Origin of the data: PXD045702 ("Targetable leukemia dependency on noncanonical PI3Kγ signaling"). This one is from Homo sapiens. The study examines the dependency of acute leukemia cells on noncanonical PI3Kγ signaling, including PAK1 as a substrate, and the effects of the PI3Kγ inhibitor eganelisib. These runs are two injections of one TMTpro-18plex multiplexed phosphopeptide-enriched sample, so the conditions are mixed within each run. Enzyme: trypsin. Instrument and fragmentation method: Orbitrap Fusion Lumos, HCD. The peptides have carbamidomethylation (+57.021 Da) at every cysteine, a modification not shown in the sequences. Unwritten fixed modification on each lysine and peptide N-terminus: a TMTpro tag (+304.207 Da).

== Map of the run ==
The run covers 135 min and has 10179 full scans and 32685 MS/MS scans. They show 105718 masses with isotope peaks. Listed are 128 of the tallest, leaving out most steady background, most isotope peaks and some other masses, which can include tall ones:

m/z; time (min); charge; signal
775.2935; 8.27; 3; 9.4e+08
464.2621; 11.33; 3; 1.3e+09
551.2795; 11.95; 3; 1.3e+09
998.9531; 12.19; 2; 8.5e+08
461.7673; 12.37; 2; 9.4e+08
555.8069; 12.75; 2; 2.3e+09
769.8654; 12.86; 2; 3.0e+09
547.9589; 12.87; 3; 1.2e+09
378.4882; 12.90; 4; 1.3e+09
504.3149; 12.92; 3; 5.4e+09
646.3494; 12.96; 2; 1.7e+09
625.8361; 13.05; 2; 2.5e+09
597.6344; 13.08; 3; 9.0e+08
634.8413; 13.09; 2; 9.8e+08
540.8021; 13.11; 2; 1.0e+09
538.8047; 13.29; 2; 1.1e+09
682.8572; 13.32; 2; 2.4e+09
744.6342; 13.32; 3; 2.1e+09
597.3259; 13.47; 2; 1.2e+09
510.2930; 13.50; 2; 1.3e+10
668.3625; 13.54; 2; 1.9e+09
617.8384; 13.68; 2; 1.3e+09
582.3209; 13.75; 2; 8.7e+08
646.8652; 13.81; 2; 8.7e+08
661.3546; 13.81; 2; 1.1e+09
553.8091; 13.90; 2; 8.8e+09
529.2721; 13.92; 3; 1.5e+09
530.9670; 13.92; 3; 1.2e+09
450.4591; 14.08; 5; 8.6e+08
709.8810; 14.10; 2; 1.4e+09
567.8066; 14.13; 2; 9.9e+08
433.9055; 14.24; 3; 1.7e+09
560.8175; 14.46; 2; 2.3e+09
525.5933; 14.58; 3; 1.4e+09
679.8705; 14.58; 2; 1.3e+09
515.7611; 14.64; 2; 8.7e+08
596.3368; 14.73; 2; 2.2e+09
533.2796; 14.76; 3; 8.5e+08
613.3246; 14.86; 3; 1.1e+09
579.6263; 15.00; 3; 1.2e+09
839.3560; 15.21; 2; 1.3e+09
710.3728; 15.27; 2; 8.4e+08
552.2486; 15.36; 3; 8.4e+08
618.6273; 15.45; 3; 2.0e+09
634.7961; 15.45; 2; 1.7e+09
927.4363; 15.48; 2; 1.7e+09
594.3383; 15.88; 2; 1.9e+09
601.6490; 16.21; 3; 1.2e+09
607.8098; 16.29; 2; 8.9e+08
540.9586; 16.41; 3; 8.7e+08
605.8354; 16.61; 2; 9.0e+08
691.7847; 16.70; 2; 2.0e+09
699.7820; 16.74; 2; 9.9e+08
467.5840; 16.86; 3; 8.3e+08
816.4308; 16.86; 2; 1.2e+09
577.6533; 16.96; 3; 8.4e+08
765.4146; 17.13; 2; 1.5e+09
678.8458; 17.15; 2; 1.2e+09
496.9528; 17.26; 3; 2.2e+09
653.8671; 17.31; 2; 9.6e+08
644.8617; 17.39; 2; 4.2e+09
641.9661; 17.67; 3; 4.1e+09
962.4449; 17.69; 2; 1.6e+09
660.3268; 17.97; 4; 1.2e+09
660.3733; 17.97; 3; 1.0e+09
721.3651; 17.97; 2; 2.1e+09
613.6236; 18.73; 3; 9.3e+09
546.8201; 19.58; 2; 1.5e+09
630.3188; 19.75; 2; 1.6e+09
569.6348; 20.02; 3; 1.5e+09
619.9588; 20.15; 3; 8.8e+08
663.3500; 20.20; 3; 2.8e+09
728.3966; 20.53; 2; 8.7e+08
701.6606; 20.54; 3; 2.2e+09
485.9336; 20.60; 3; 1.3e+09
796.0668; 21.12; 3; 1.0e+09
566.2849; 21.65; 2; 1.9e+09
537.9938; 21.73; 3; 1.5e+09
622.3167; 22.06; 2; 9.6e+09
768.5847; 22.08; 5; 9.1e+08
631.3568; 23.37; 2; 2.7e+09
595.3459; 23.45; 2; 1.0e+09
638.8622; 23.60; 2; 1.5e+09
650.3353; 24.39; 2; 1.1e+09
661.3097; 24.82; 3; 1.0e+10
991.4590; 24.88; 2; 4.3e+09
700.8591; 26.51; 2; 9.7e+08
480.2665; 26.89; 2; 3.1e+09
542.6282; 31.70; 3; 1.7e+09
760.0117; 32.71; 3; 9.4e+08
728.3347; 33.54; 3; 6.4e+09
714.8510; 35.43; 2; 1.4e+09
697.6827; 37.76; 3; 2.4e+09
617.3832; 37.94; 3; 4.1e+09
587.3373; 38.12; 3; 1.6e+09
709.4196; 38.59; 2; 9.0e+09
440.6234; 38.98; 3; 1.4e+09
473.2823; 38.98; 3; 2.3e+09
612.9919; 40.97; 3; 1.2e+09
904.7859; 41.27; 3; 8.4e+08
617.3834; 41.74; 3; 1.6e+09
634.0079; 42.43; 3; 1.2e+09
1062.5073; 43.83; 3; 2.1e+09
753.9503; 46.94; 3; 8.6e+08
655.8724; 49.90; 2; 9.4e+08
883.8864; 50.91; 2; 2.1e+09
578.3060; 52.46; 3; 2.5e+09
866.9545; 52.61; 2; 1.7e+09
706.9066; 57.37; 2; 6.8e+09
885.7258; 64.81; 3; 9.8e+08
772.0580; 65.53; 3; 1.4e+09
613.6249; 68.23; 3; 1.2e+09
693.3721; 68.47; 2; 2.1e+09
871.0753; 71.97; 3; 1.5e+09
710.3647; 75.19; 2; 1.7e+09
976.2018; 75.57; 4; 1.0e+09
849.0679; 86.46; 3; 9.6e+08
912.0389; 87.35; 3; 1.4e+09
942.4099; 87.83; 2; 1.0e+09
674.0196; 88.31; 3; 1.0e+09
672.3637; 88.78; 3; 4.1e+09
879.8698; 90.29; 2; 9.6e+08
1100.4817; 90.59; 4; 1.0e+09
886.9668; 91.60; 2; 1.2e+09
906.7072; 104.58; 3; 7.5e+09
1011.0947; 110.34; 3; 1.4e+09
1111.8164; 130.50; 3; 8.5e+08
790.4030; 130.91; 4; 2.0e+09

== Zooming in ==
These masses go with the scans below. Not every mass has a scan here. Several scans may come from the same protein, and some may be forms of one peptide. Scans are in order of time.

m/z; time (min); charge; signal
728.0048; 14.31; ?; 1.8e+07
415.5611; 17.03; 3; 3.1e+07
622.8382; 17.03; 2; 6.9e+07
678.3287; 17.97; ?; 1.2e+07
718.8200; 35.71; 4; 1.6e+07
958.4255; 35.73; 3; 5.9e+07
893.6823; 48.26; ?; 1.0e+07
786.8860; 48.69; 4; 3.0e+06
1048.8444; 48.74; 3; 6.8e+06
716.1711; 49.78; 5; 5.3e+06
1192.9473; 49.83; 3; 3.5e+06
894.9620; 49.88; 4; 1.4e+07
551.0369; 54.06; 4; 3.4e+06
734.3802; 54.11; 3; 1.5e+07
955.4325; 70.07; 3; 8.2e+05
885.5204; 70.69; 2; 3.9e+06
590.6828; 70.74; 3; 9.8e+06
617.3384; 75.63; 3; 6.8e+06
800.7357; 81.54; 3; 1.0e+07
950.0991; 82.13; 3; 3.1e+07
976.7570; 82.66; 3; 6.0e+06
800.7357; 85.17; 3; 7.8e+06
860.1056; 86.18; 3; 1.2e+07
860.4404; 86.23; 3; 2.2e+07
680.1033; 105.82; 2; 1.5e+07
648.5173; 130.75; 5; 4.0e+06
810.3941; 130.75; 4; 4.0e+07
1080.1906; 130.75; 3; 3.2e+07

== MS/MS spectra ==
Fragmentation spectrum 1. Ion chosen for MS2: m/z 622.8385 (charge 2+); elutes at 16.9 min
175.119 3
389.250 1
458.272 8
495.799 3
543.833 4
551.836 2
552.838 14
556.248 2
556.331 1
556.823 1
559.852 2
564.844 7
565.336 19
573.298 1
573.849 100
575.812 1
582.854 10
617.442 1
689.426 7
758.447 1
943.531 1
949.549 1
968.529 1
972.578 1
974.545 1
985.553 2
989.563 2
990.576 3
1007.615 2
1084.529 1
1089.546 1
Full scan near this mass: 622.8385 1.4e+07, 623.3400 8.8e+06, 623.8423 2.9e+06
Leading candidate: LRDS[+79.9663]ITR, 95%
Explained peaks:
573.849: prec-98^2+
458.272: y4-98
689.426: b3
175.119: y1
556.248: y4
758.447: b4-98
389.250: y3
972.578: b6-98
573.298: y5-98

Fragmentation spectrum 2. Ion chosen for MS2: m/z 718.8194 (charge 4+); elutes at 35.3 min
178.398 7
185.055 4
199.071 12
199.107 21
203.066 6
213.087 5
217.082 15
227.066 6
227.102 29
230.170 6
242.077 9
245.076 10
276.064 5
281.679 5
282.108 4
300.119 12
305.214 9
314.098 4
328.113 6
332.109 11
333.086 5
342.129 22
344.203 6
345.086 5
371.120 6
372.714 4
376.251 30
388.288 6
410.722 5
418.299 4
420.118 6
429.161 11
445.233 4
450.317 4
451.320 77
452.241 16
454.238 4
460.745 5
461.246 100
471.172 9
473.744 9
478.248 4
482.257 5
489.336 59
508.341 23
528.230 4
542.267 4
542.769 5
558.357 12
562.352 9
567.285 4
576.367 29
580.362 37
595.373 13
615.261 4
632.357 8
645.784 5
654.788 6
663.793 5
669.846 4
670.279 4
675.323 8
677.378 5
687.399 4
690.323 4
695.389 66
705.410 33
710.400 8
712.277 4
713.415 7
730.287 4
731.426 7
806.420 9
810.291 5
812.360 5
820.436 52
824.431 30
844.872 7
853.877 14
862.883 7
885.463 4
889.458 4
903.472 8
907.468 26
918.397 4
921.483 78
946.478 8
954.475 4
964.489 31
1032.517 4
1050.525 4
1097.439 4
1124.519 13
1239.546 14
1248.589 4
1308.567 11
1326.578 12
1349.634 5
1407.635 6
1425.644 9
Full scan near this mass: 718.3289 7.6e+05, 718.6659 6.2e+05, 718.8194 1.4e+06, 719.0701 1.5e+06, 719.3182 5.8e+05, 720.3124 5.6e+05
Leading candidate: AISEDSGCDSVTDT[+79.9663]EPEDEK, 75% / AISEDSGCDSVT[+79.9663]DTEPEDEK, 25%
The fragments leave the site open.
Explained peaks, taking the likeliest candidate:
461.246: y5^2+
921.483: y5
451.320: y1
695.389: y3
489.336: b2
820.436: b5
580.362: y2
705.410: b4
964.489: b7
376.251: b1
824.431: y4
576.367: b3
227.102: internal EP
907.468: b6
342.129: internal PED
199.107: internal EP-28
452.241: y5-18^2+
217.082: internal SE
1239.546: b9
1124.519: b8
1326.578: b10
558.357: b3-18
199.071: internal SE-18
1308.567: b10-18
332.109: internal SED
245.076: internal ED
471.172: internal EPED
562.352: y2-18
806.420: y4-18
305.214: cleaved tag
1425.644: b11
946.478: b7-18
675.323: y9-98^2+
903.472: y5-18
203.066: internal DS
227.066: internal ED-18
1407.635: b11-18
420.118: internal DSGC
677.378: y3-18
1349.634: y9-98
281.679: y2-18^2+
333.086: internal GCD
276.064: internal CD
185.055: internal DS-18
1032.517: y6-18
687.399: b4-18
314.098: internal SED-18
1248.589: y8-98
1050.525: y6
889.458: b6-18
567.285: y7-98^2+

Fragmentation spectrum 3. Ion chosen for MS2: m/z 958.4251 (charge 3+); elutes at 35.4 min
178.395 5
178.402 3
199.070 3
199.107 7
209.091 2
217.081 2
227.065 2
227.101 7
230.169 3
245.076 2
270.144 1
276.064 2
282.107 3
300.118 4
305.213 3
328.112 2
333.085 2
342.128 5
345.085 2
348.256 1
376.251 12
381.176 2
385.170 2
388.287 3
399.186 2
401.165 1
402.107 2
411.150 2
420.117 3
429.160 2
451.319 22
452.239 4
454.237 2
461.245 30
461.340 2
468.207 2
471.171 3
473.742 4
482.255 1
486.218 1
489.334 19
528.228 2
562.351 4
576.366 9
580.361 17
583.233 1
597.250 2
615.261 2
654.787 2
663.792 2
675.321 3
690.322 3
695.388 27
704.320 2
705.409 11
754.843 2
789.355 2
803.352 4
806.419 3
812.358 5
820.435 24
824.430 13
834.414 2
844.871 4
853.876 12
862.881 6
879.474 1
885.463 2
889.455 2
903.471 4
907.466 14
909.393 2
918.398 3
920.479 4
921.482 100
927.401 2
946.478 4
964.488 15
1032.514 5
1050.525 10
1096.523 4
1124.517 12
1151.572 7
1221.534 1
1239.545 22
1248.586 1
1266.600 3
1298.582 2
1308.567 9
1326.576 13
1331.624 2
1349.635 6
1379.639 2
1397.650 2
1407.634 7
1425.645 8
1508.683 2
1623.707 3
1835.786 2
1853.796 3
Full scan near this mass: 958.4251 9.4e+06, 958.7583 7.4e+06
Leading candidate: AISEDSGCDSVT[+79.9663]DTEPEDEK as its M+1 isotope, 95%
Explained peaks:
921.482: y5
461.245: y5^2+
695.388: y3
820.435: b5
1239.545: b9
451.319: y1
489.334: b2
580.361: y2
964.488: b7
907.466: b6
824.430: y4
1326.576: b10
1124.517: b8
376.251: b1
705.409: b4
1050.525: y6
1308.567: b10-18
576.366: b3
1425.645: b11
227.101: internal EP
1151.572: y7
199.107: internal EP-28
1407.634: b11-18
1349.635: y9-98
1032.514: y6-18
342.128: internal PED
903.471: y5-18
1096.523: a8
946.478: b7-18
562.351: y2-18
452.239: y5-18^2+
1853.796: b15-98
305.213: cleaved tag
1266.600: y8
199.070: internal SE-18
806.419: y4-18
471.171: internal EPED
420.117: internal DSGC
1623.707: b13-98
675.321: y9-98^2+
1508.683: b12-98
1397.650: a11
889.455: b6-18
276.064: internal CD
1298.582: a10
461.340: a2
217.081: internal SE
333.085: internal GCD
245.076: internal ED
209.091: internal EP-18
227.065: internal ED-18
348.256: a1
1248.586: y8-18
879.474: a6
1221.534: b9-18

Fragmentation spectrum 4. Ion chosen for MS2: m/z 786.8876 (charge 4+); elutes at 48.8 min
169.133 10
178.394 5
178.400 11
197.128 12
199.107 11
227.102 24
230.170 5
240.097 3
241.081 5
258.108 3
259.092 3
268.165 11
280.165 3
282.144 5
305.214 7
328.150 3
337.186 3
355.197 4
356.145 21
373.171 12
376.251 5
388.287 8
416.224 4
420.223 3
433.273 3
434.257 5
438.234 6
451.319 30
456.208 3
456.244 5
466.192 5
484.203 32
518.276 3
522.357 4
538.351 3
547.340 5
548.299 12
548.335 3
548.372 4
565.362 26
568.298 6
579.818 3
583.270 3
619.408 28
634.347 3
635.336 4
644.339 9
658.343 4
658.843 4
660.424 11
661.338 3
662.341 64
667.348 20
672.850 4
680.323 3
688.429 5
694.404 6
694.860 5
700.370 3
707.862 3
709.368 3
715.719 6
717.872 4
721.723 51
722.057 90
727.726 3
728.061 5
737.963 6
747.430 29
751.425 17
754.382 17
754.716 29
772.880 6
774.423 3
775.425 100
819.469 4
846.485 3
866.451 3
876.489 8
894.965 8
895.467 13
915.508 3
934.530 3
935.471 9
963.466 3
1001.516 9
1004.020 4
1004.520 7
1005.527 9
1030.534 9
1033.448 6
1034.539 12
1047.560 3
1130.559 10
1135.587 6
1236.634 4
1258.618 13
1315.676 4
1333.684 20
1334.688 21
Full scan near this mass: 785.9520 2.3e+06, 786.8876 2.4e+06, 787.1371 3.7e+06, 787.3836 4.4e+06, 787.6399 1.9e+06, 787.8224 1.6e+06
Leading candidate: AGDNIPEEQPVASTPTTVS[+79.9663]DGENK, 99%
Explained peaks:
775.425: b5
662.341: b4
484.203: internal PEEQ
451.319: y1
747.430: a5
565.362: y2
356.145: internal PEE
1334.688: y10-98 isotope
667.348: y10-98^2+
1333.684: y10-98
751.425: y4
895.467: y15-98^2+ isotope
1258.618: b9
548.299: b3
1034.539: y7-98
268.165: internal PVA
1130.559: b8
1001.516: b7
935.471: y6-98
894.965: y15-98^2+
305.214: cleaved tag
1135.587: y8-98
568.298: y8-98^2+
694.404: y3
1033.448: y6
376.251: b1
456.244: internal PVAST
355.197: internal PVAS
717.872: y11-98^2+
1236.634: y9-98
866.451: y5
548.335: y2-17
634.347: a4
433.273: b2
680.323: internal PEEQPV

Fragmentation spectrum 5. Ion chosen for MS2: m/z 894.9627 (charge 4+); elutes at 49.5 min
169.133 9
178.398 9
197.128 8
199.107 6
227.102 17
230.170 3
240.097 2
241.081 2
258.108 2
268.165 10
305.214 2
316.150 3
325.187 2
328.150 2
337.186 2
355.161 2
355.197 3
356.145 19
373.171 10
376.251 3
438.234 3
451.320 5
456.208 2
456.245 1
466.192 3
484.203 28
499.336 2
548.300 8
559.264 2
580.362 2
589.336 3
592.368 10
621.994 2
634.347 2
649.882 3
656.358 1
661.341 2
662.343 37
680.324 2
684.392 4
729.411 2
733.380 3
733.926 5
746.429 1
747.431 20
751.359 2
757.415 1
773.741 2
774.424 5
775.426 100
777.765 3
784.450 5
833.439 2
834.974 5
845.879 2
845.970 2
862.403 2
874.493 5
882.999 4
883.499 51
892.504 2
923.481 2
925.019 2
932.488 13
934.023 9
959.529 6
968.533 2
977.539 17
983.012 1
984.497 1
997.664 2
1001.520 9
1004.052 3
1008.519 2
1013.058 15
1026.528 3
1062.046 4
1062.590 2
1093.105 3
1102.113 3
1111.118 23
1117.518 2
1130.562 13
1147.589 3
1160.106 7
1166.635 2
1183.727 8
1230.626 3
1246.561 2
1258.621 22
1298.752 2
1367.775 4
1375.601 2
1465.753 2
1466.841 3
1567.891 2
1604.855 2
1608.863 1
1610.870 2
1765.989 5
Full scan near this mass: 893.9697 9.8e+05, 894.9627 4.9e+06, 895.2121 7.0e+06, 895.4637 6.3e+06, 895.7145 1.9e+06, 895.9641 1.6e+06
Compared with scan 4, the neutral mass is about 432.30 Da heavier. Recurring here: scan 4's b1, b3, b4, b5, b7, b8, b9 and y1. Shifted by that mass: that scan's y2 to 997.664 (y3 here), y4 to 1183.727 (y5 here), y5 to 1298.752 (y6 here), y6 to 1465.753 (y7 here).
Leading candidate: AGDNIPEEQPVASTPTTVS[+79.9663]DGENKK, 99%
Explained peaks:
775.426: b5
883.499: y11-98^2+
662.343: b4
484.203: internal PEEQ
1111.118: y16-98^2+
1258.621: b9
747.431: a5
356.145: internal PEE
977.539: y13-98^2+
227.102: internal PE
1013.058: y14-98^2+
932.488: y11^2+
1130.562: b8
592.368: y5^2+
268.165: internal PVA
934.023: y12-98^2+
1001.520: b7
169.133: internal PV-28
548.300: b3
1183.727: y5
197.128: internal PV
1160.106: y16^2+
199.107: internal TP
451.320: y1
834.974: y10-98^2+
733.926: y8-98^2+
1765.989: y11-98
784.450: y9-98^2+
1367.775: y7-98
1062.046: y14^2+
684.392: y7-98^2+
1026.528: y13^2+
733.380: y7^2+
1466.841: y8-98
649.882: y6^2+
376.251: b1
1230.626: a9
355.197: internal PVAS
923.481: y11-18^2+
680.324: internal PEEQPV
305.214: cleaved tag
1298.752: y6
1567.891: y9-98
240.097: internal EQ-18
773.741: y16^3+
621.994: y11^3+
258.108: internal EQ
634.347: a4
1062.590: y15-98^2+
499.336: y3^2+
997.664: y3
1465.753: y7
355.161: internal EQP
833.439: y9^2+
325.187: internal NIP
757.415: b5-18
456.245: internal PVAST
983.012: y12^2+
984.497: b7-17

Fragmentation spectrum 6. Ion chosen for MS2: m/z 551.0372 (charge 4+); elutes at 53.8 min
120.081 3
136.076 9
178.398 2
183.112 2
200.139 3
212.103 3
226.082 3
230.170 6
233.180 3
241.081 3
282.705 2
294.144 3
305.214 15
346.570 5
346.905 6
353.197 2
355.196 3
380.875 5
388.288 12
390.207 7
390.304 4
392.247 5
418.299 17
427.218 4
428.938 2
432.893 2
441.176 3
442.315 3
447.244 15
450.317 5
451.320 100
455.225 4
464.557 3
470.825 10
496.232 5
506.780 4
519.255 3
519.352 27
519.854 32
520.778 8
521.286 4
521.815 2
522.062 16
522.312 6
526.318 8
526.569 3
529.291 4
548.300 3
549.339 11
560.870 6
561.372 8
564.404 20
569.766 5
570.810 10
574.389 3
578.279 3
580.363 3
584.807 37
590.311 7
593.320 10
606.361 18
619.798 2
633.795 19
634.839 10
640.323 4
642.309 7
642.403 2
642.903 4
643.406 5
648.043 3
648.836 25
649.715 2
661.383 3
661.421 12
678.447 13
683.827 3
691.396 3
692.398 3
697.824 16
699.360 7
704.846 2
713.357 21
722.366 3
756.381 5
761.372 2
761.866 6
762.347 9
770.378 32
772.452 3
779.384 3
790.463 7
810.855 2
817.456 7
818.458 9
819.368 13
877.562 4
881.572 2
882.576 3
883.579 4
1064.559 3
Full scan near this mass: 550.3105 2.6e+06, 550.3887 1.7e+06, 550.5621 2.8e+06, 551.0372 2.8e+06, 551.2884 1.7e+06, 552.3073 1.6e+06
Leading candidate: SES[+79.9663]FRFQQENLK, 98%
Explained peaks:
451.320: y1
584.807: b7-98^2+
770.378: b10-98^2+
648.836: b8-98^2+
713.357: b9-98^2+
564.404: y2
633.795: b7^2+
697.824: b8^2+
305.214: cleaved tag
447.244: b5-98^2+
819.368: b10^2+
678.447: y3
661.421: y3-17
762.347: b9^2+
520.778: b6-98^2+
590.311: b3-98
790.463: y4-17
392.247: b1
496.232: b5^2+
569.766: b6^2+
521.286: b2
120.081: imm. F
282.705: y2^2+
810.855: b10-17^2+

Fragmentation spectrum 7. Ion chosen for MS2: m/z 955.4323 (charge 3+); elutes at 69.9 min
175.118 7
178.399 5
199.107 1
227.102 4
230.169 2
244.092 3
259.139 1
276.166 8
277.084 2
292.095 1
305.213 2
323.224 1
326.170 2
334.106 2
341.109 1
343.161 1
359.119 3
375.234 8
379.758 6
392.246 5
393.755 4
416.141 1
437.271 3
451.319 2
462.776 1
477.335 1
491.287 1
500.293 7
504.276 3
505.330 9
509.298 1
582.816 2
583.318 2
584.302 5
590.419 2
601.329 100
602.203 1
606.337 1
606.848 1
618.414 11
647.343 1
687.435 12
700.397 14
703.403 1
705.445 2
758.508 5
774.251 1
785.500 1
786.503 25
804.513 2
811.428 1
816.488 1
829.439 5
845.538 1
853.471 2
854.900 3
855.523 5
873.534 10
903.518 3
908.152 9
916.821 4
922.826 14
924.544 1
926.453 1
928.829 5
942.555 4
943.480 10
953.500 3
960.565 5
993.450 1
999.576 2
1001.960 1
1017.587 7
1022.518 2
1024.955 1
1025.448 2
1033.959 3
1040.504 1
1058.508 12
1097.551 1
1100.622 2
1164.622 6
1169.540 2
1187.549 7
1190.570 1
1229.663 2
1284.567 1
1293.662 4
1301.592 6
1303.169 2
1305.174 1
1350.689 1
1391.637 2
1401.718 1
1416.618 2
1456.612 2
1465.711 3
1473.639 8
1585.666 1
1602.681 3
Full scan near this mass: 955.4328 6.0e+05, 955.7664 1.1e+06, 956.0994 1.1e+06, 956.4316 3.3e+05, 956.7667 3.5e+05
Leading candidate: SLLSVS[+79.9663]SGM[+15.9949]EGDNEDNEVPEVTR, 85% / SLLS[+79.9663]VSSGM[+15.9949]EGDNEDNEVPEVTR, 10%
The fragments leave the site open.
Explained peaks, taking the likeliest candidate:
601.329: y5
786.503: b5-18
700.397: y6
1058.508: y9
687.435: b4-18
618.414: b3
873.534: b6-98
943.480: y8
505.330: b2
1473.639: y13
276.166: y2
375.234: y3
1017.587: b8-98
175.118: y1
1187.549: y10
1301.592: y11
1164.622: b9-98
960.565: b7-98
392.246: b1
584.302: y5-17
829.439: y7
1293.662: b10-98
227.102: internal PE
953.500: b6-18
244.092: internal NE
504.276: y4
1602.681: y14
1465.711: b12-98
359.119: internal DNE
326.170: internal EVP
334.106: internal GM[+15.9949]E
1416.618: y12
583.318: y5-18
277.084: internal M[+15.9949]E
804.513: b5
1456.612: y13-17
590.419: a3
1169.540: y10-18
705.445: b4
1391.637: b10
305.213: cleaved tag
811.428: y7-18
1585.666: y14-17
416.141: internal EGDN
1284.567: y11-17
292.095: internal SGM[+15.9949]
259.139: y2-17
343.161: internal NEV
1040.504: y9-18
341.109: internal DNE-18
477.335: a2
926.453: y8-17
199.107: internal PE-28
1350.689: b11-98
1097.551: b8-18

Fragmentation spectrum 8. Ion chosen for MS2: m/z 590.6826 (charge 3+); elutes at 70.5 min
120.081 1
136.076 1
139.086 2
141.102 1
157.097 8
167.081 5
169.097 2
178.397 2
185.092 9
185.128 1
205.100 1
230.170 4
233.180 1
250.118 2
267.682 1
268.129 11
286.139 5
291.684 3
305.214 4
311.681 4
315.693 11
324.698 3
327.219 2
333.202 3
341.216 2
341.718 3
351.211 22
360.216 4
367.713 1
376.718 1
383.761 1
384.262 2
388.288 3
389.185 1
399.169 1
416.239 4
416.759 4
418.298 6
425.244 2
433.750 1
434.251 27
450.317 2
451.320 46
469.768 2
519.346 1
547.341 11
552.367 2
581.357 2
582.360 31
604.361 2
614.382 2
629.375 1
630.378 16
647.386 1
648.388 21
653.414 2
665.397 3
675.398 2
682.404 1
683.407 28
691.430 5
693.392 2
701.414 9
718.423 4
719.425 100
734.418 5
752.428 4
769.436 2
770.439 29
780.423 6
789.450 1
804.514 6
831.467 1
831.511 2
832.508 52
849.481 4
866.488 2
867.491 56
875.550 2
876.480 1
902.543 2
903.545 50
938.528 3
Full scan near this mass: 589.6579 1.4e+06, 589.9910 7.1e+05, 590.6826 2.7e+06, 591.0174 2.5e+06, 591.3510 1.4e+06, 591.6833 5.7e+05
Leading candidate: EITALAPSTMK, 99%
Explained peaks:
719.425: b4
867.491: y5
832.508: b5
903.545: b6
451.320: y1
582.360: y2
770.439: y4
683.407: y3
434.251: b1
648.388: b3
630.378: b3-18
268.129: internal PST-18
547.341: b2
701.414: b4-18
185.092: internal PS
157.097: internal PS-28
804.514: a5
167.081: internal PS-18
286.139: internal PST
691.430: a4
849.481: y5-18
305.214: cleaved tag
752.428: y4-18
938.528: y6
665.397: y3-18
333.202: y3-18^2+
291.684: y2^2+
425.244: y5-18^2+
875.550: a6
469.768: y6^2+
169.097: internal AP
141.102: internal AP-28
519.346: a2
376.718: y4-18^2+
185.128: internal AL

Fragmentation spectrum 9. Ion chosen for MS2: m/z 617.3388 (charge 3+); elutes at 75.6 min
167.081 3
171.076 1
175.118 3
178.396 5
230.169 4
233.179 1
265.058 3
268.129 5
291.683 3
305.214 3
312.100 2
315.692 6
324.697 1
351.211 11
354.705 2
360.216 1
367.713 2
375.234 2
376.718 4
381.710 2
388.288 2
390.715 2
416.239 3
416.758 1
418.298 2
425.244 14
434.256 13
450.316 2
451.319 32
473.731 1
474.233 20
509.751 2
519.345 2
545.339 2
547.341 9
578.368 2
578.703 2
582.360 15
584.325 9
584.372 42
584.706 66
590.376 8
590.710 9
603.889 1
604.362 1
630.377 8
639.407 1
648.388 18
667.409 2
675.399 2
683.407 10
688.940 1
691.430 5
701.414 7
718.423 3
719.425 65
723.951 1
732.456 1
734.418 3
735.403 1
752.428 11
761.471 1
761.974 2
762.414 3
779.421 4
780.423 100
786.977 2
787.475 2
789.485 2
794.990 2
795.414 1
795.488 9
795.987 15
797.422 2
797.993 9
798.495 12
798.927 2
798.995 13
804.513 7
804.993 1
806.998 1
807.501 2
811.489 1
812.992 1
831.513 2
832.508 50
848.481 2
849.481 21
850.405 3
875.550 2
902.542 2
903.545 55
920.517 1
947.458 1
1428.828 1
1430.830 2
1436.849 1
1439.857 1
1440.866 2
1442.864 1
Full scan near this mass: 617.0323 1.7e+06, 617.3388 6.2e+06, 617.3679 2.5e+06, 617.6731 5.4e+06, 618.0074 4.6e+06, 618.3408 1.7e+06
Compared with scan 8, this peptide measures about 79.97 Da heavier. Shared peaks include that scan's b3, b4, b5, b6, y1, y2, y2^2+ and y3. Shifted by that mass, divided by the ion's charge: scan 8's y4 to 850.405, y5 to 947.458, y6^2+ to 509.751.
Leading candidate: EITALAPS[+79.9663]TMK, 95%
Explained peaks:
719.425: b4
903.545: b6
832.508: b5
451.319: y1
849.481: y5-98
474.233: y5^2+
648.388: b3
582.360: y2
425.244: y5-98^2+
434.256: b1
752.428: y4-98
683.407: y3
547.341: b2
630.377: b3-18
701.414: b4-18
804.513: a5
691.430: a4
376.718: y4-98^2+
265.058: internal PS[+79.9663]
305.214: cleaved tag
850.405: y4
291.683: y2^2+
875.550: a6
509.751: y6^2+
519.345: a2
947.458: y5
920.517: y6-98

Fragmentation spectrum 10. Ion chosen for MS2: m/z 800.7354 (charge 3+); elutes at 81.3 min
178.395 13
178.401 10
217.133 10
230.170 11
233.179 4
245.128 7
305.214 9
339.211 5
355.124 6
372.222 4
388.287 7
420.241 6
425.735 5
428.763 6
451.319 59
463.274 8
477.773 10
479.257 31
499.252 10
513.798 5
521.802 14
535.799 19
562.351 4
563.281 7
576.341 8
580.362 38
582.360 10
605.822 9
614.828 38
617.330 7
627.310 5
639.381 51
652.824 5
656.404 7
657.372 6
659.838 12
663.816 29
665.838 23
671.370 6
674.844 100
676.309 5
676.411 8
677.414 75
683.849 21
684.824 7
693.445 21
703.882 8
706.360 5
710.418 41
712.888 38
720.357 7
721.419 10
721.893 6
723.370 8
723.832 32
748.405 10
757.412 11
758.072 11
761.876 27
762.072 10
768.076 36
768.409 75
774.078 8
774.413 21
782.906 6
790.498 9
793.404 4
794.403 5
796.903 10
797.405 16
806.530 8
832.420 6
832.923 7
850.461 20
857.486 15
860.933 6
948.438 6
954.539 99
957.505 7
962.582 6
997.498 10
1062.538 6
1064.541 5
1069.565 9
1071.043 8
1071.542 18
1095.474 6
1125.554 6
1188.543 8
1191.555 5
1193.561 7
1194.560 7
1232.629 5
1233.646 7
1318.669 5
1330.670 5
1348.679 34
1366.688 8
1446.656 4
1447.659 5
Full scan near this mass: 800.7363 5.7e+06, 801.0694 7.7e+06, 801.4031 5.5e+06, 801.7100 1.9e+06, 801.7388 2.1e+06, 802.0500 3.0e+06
Leading candidate: DRPQSS[+79.9663]IYDPFAGMK, 65% / DRPQS[+79.9663]SIYDPFAGMK, 30%
The fragments leave the site open.
Explained peaks, taking the likeliest candidate:
674.844: b9-98^2+
954.539: y6
768.409: prec-98^3+ isotope
451.319: y1
639.381: y3
710.418: y4
768.076: prec-98^3+
1348.679: b9-98
723.832: b9^2+
479.257: b6-98^2+
535.799: b7-98^2+
797.405: b11-98^2+ isotope
857.486: y5
582.360: y2
796.903: b11-98^2+
217.133: internal PF-28
477.773: y6^2+
305.214: cleaved tag
1069.565: y7
723.370: b10-98^2+
576.341: b2
832.923: b12-98^2+ isotope
245.128: internal PF
957.505: b6-98
1233.646: b8-98
617.330: b8-98^2+
420.241: b1
860.933: b13-98^2+
832.420: b12-98^2+
1232.629: y8
1447.659: b9 isotope
1446.656: b9

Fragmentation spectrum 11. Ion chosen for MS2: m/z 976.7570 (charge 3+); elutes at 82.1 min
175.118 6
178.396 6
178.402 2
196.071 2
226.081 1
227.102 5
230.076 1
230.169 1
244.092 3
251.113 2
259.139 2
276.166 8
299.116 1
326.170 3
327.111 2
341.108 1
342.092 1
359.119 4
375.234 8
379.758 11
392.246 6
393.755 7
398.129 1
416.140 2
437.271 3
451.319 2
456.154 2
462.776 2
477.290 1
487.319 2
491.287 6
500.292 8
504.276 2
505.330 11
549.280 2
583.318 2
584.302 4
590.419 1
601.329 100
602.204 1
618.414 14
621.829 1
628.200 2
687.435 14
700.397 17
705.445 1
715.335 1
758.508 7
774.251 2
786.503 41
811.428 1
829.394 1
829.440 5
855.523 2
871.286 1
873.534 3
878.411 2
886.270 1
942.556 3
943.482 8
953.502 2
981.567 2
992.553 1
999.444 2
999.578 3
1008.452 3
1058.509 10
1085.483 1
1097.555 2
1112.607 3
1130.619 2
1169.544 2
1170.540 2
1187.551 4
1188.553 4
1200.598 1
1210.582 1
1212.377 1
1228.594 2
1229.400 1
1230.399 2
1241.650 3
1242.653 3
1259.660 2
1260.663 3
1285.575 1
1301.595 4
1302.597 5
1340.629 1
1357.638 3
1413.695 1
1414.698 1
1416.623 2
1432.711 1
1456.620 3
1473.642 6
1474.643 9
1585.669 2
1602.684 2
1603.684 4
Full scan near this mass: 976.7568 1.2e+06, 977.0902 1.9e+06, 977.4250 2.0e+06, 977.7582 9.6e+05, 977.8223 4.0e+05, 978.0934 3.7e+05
Compared with scan 7, the neutral mass is about 63.97 Da heavier. Shared peaks include that scan's y7, y8, y9, y10, y11, y12, y13 and y14.
Leading candidate: SLLS[+79.9663]VSS[+79.9663]GMEGDNEDNEVPEVTR, 80% / SLLSVS[+79.9663]S[+79.9663]GMEGDNEDNEVPEVTR, 15%
The fragments leave the site open.
Explained peaks, taking the likeliest candidate:
601.329: y5
786.503: b5-98
700.397: y6
687.435: b4-98
618.414: b3
505.330: b2
1058.509: y9
1474.643: y13 isotope
943.482: y8
276.166: y2
375.234: y3
175.118: y1
1473.642: y13
392.246: b1
829.440: y7
227.102: internal PE
1302.597: y11 isotope
1301.595: y11
1188.553: y10 isotope
1187.551: y10
584.302: y5-17
359.119: internal DNE
244.092: internal NE
873.534: b6-98
1456.620: y13-17
326.170: internal EVP
1357.638: b10-98
1228.594: b9-98
953.502: b6-18
504.276: y4
1416.623: y12
583.318: y5-18
1170.540: y10-18 isotope
1602.684: y14
259.139: y2-17
1169.544: y10-18
1585.669: y14-17
487.319: b2-18
416.140: internal EGDN
1097.555: b8-98
341.108: internal DNE-18
230.076: internal DN
811.428: y7-18
590.419: a3
226.081: internal NE-18

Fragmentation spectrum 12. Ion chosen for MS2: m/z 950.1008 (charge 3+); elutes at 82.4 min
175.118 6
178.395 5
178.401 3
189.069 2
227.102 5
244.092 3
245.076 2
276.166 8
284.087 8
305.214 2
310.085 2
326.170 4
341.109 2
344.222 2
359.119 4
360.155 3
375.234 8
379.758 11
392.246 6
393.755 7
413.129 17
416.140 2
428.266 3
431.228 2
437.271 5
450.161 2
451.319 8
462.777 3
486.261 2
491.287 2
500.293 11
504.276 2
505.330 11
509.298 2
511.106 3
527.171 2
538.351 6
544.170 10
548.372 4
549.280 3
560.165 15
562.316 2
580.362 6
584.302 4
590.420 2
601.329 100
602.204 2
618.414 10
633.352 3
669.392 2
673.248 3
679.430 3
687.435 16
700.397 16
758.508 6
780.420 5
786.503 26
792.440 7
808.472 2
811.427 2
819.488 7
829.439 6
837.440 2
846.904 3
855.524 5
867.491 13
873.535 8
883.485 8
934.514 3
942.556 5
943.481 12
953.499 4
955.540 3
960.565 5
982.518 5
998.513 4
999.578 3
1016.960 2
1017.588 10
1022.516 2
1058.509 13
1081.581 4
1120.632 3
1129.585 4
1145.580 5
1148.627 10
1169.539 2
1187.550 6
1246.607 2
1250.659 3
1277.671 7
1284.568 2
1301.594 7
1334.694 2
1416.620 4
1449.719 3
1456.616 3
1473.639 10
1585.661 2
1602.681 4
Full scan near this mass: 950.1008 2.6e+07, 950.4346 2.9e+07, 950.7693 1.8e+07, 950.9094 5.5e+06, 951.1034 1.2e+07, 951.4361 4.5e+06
Compared with scan 7, this peptide measures about 15.99 Da lighter. The peaks in common include that scan's y7, y8, y9, y10, y11, y12, y13 and y14.
Leading candidate: SLLS[+79.9663]VSSGMEGDNEDNEVPEVTR, 99%
Explained peaks:
601.329: y5
786.503: b5-98
687.435: b4-98
700.397: y6
1058.509: y9
943.481: y8
505.330: b2
1017.588: b8-98
1473.639: y13
618.414: b3
1148.627: b9-98
276.166: y2
375.234: y3
873.535: b6-98
1277.671: b10-98
1301.594: y11
392.246: b1
175.118: y1
1187.550: y10
829.439: y7
960.565: b7-98
227.102: internal PE
584.302: y5-17
953.499: b6-18
1602.681: y14
1416.620: y12
359.119: internal DNE
326.170: internal EVP
1449.719: b12-98
1456.616: y13-17
244.092: internal NE
1585.661: y14-17
1169.539: y10-18
1246.607: b9
305.214: cleaved tag
341.109: internal DNE-18
504.276: y4
1334.694: b11-98
245.076: internal ED
486.261: y4-18
1284.568: y11-17
590.420: a3
811.427: y7-18
416.140: internal EGDN
189.069: internal GM

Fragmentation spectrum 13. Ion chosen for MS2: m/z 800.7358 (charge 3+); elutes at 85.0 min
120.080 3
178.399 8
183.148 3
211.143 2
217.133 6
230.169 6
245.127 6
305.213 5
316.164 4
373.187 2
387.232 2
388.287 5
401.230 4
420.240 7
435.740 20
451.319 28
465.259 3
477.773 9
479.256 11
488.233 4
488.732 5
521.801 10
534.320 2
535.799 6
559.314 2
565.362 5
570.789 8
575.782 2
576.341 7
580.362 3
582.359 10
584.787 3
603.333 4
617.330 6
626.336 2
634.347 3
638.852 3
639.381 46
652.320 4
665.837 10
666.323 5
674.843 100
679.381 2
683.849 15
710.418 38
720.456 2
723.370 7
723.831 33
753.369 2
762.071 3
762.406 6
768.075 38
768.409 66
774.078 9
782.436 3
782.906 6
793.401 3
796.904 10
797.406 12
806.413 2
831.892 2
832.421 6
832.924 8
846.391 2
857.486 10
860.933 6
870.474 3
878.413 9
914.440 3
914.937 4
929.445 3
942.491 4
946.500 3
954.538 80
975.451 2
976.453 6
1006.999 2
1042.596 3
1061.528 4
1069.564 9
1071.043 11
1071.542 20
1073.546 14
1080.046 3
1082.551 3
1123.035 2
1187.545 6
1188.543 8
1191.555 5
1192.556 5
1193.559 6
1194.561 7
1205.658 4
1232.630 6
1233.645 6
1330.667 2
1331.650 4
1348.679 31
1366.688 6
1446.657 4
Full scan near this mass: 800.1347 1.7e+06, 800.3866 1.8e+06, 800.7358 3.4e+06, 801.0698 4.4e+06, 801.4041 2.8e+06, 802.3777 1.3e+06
Leading candidate: DRPQS[+79.9663]SIYDPFAGMK, 95%
Explained peaks:
674.843: b9-98^2+
954.538: y6
768.409: prec-98^3+ isotope
639.381: y3
768.075: prec-98^3+
710.418: y4
723.831: b9^2+
1348.679: b9-98
451.319: y1
435.740: b5-98^2+
797.406: b11-98^2+ isotope
479.256: b6-98^2+
857.486: y5
582.359: y2
796.904: b11-98^2+
477.773: y6^2+
1069.564: y7
832.924: b12-98^2+ isotope
723.370: b10-98^2+
576.341: b2
420.240: b1
832.421: b12-98^2+
1233.645: b8-98
535.799: b7-98^2+
617.330: b8-98^2+
217.133: internal PF-28
860.933: b13-98^2+
245.127: internal PF
1232.630: y8
666.323: b8^2+
305.213: cleaved tag
1446.657: b9
401.230: b4^2+
316.164: internal PFA
584.787: b7^2+
120.080: imm. F
870.474: b5-98
575.782: b7-18^2+
373.187: internal PFAG
559.314: b2-17

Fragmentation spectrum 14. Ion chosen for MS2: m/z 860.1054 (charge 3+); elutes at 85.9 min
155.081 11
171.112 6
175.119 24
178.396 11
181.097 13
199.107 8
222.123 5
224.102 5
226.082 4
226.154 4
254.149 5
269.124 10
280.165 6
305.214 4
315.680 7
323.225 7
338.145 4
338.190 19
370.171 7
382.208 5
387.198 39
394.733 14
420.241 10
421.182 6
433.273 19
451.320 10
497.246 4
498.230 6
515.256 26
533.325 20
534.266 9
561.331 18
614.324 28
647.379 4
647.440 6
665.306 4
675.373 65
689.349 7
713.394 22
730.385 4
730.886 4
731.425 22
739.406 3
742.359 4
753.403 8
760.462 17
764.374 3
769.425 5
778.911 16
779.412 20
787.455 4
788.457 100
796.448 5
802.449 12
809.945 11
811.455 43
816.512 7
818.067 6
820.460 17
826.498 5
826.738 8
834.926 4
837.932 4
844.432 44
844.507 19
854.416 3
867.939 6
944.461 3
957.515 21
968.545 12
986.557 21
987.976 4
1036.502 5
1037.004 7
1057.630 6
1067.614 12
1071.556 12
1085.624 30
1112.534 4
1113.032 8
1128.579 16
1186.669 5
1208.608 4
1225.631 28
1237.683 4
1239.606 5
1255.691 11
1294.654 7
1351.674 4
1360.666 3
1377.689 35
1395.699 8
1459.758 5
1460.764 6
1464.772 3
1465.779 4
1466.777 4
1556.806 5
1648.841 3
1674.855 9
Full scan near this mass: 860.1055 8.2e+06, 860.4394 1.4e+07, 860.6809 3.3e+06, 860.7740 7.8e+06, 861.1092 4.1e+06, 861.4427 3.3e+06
Leading candidate: QQNLPTVTS[+79.9663]PGNLMVVQPDR, 99%
Explained peaks:
788.457: b4
675.373: b3
844.432: y7
387.198: y3
1085.624: b7
614.324: y5
1225.631: y11
515.256: y4
175.119: y1
713.394: y6
986.557: b6
957.515: y8
433.273: b1
561.331: b2
760.462: a4
1128.579: y10
181.097: internal PT-18
1071.556: y9
1067.614: b7-18
968.545: b6-18
155.081: internal PG
1255.691: b9-98
269.124: internal PGN
1395.699: y13-98
199.107: internal PT
370.171: y3-17
1294.654: y12-98
1057.630: a7
498.230: y4-17
171.112: internal PT-28
1186.669: b8
382.208: internal PGNL
647.379: a3
305.214: cleaved tag
497.246: y4-18
1208.608: y11-17

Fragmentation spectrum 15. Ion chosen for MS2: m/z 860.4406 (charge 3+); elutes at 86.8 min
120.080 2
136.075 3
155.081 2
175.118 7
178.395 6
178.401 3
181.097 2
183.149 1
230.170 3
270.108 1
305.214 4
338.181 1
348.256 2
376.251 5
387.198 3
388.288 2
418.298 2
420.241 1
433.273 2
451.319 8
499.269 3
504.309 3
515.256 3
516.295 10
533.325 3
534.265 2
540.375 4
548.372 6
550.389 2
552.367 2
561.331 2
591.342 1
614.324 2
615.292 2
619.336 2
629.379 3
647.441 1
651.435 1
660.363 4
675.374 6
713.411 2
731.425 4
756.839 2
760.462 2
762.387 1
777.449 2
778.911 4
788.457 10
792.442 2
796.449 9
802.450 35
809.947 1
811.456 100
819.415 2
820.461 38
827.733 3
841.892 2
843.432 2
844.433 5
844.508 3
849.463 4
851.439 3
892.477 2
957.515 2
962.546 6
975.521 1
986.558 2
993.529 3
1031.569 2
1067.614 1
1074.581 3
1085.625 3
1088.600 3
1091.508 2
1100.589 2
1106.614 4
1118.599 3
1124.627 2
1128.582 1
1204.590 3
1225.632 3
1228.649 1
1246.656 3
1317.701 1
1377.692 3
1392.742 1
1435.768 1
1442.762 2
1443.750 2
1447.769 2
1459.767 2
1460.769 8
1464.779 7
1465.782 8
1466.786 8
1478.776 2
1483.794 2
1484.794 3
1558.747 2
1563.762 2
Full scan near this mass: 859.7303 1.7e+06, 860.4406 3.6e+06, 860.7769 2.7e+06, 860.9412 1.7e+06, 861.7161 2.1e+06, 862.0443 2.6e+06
Leading candidate: QQNLPTVTS[+79.9663]PGNLMVVQPDR as its M+1 isotope, 75% / QQNLPTVT[+79.9663]SPGNLMVVQPDR as its M+1 isotope, 10%
The fragments leave the site open.
Explained peaks, taking the likeliest candidate:
788.457: b4
175.118: y1
675.374: b3
844.433: y7
305.214: cleaved tag
387.198: y3
1225.632: y11
1085.625: b7
515.256: y4
433.273: b1
957.515: y8
614.324: y5
760.462: a4
561.331: b2
986.558: b6
1128.582: y10
1067.614: b7-18

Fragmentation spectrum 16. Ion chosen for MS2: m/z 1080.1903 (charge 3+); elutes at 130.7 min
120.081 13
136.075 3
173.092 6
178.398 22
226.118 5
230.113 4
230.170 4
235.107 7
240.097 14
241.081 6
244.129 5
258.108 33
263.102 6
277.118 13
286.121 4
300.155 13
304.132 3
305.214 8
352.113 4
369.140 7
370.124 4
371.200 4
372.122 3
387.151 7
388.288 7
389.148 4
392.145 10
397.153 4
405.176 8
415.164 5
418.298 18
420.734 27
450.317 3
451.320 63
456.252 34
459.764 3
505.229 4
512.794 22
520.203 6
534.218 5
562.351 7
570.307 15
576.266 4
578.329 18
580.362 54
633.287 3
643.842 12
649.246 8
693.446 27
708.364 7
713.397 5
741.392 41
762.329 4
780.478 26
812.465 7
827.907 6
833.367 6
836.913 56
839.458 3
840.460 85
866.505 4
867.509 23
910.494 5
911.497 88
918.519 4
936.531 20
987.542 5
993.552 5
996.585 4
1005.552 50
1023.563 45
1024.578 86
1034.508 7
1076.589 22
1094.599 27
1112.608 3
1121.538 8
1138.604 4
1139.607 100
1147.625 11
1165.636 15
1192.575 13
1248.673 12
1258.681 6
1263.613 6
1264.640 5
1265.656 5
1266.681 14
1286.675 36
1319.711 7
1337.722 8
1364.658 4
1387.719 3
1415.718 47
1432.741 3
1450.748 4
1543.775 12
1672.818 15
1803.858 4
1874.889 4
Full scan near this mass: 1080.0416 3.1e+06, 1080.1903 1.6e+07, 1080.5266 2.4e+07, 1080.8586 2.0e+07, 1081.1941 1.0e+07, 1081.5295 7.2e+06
Leading candidate: LCYVALDFEQEMATAASS[+79.9663]SSLEK, 98%
Explained peaks:
1139.607: b7
911.497: b5
1024.578: b6
840.460: b4
451.320: y1
580.362: y2
1415.718: b9
1023.563: y7-98
741.392: b3
1286.675: b8
258.108: internal EQ
1094.599: y8-98
693.446: y3
780.478: y4
867.509: y5
936.531: y6-98
418.298: b1
578.329: b2
1672.818: b11
1165.636: y9-98
1266.681: y10-98
240.097: internal EQ-18
300.155: internal ALD
1192.575: y8
120.081: imm. F
277.118: internal FE
1543.775: b10
392.145: internal DFE
405.176: internal FEQ
1121.538: y7
305.214: cleaved tag
1337.722: y11-98
387.151: internal EQE
369.140: internal EQE-18
812.465: a4
1034.508: y6
235.107: internal DF-28
562.351: y2-18
173.092: internal AT
1258.681: a8
1263.613: y9
263.102: internal DF
520.203: internal DFEQ
713.397: a3
534.218: internal FEQE
226.118: internal ATA-18
244.129: internal ATA
286.121: internal MAT-18
1874.889: b13
1803.858: b12
230.113: internal AAS
1364.658: y10
996.585: a6
389.148: internal QEM
505.229: internal LDFE
136.075: imm. Y
1387.719: a9
304.132: internal MAT

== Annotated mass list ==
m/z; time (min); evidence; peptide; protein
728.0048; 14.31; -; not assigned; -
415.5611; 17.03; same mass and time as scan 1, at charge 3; LRDS[+79.9663]ITR; PIK3AP1
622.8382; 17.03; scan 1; LRDS[+79.9663]ITR; PIK3AP1
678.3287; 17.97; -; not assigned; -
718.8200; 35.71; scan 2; AISEDSGCDSVTDT[+79.9663]EPEDEK (site uncertain); PIK3AP1
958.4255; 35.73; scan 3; AISEDSGCDSVT[+79.9663]DTEPEDEK as its M+1 isotope; PIK3AP1
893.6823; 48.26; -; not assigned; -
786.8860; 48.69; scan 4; AGDNIPEEQPVASTPTTVS[+79.9663]DGENK; TMX2
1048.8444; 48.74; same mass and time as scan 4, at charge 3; AGDNIPEEQPVASTPTTVS[+79.9663]DGENK; TMX2
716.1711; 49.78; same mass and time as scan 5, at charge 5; AGDNIPEEQPVASTPTTVS[+79.9663]DGENKK; TMX2
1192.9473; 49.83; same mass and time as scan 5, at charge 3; AGDNIPEEQPVASTPTTVS[+79.9663]DGENKK; TMX2
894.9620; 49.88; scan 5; AGDNIPEEQPVASTPTTVS[+79.9663]DGENKK; TMX2
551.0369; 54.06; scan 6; SES[+79.9663]FRFQQENLK; PIK3AP1
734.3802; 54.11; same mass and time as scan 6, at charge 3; SES[+79.9663]FRFQQENLK; PIK3AP1
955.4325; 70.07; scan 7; SLLSVS[+79.9663]SGM[+15.9949]EGDNEDNEVPEVTR (site uncertain); PIK3AP1
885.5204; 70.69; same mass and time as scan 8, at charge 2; EITALAPSTMK; ACTG1 (or a close relative)
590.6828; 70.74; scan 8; EITALAPSTMK; ACTG1 (or a close relative)
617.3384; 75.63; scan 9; EITALAPS[+79.9663]TMK; ACTG1 (or a close relative)
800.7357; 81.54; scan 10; DRPQSS[+79.9663]IYDPFAGMK (site uncertain); PIK3AP1
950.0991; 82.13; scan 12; SLLS[+79.9663]VSSGMEGDNEDNEVPEVTR; PIK3AP1
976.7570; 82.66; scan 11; SLLS[+79.9663]VSS[+79.9663]GMEGDNEDNEVPEVTR (site uncertain); PIK3AP1
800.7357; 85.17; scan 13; DRPQS[+79.9663]SIYDPFAGMK; PIK3AP1
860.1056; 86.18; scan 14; QQNLPTVTS[+79.9663]PGNLMVVQPDR; PIK3AP1
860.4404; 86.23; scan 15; QQNLPTVTS[+79.9663]PGNLMVVQPDR as its M+1 isotope (site uncertain); PIK3AP1
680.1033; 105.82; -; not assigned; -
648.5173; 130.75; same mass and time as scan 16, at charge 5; LCYVALDFEQEMATAASS[+79.9663]SSLEK; ACTG1 (or a close relative)
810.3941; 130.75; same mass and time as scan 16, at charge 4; LCYVALDFEQEMATAASS[+79.9663]SSLEK; ACTG1 (or a close relative)
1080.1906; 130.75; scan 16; LCYVALDFEQEMATAASS[+79.9663]SSLEK; ACTG1 (or a close relative)

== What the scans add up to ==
- Scans 1, 2, 3, 6, 7, 10, 11, 12, 13, 14 and 15: 6 peptides of Phosphoinositide 3-kinase adapter protein 1 (PIK3AP1, Q6ZUJ8). These scans cover residues 140-159, 166-185, 587-601, 640-651, 653-659 and 734-756 of its 805 residues.
- Scans 4 and 5: 2 peptides of Thioredoxin-related transmembrane protein 2 (TMX2, Q9Y320). These scans cover residues 270-294 of its 296 residues.
- Scans 8, 9 and 16: 2 peptides of Actin, cytoplasmic 2 (ACTG1, P63261). These scans cover residues 216-238 and 316-326 of its 375 residues. Each could also come from a close relative.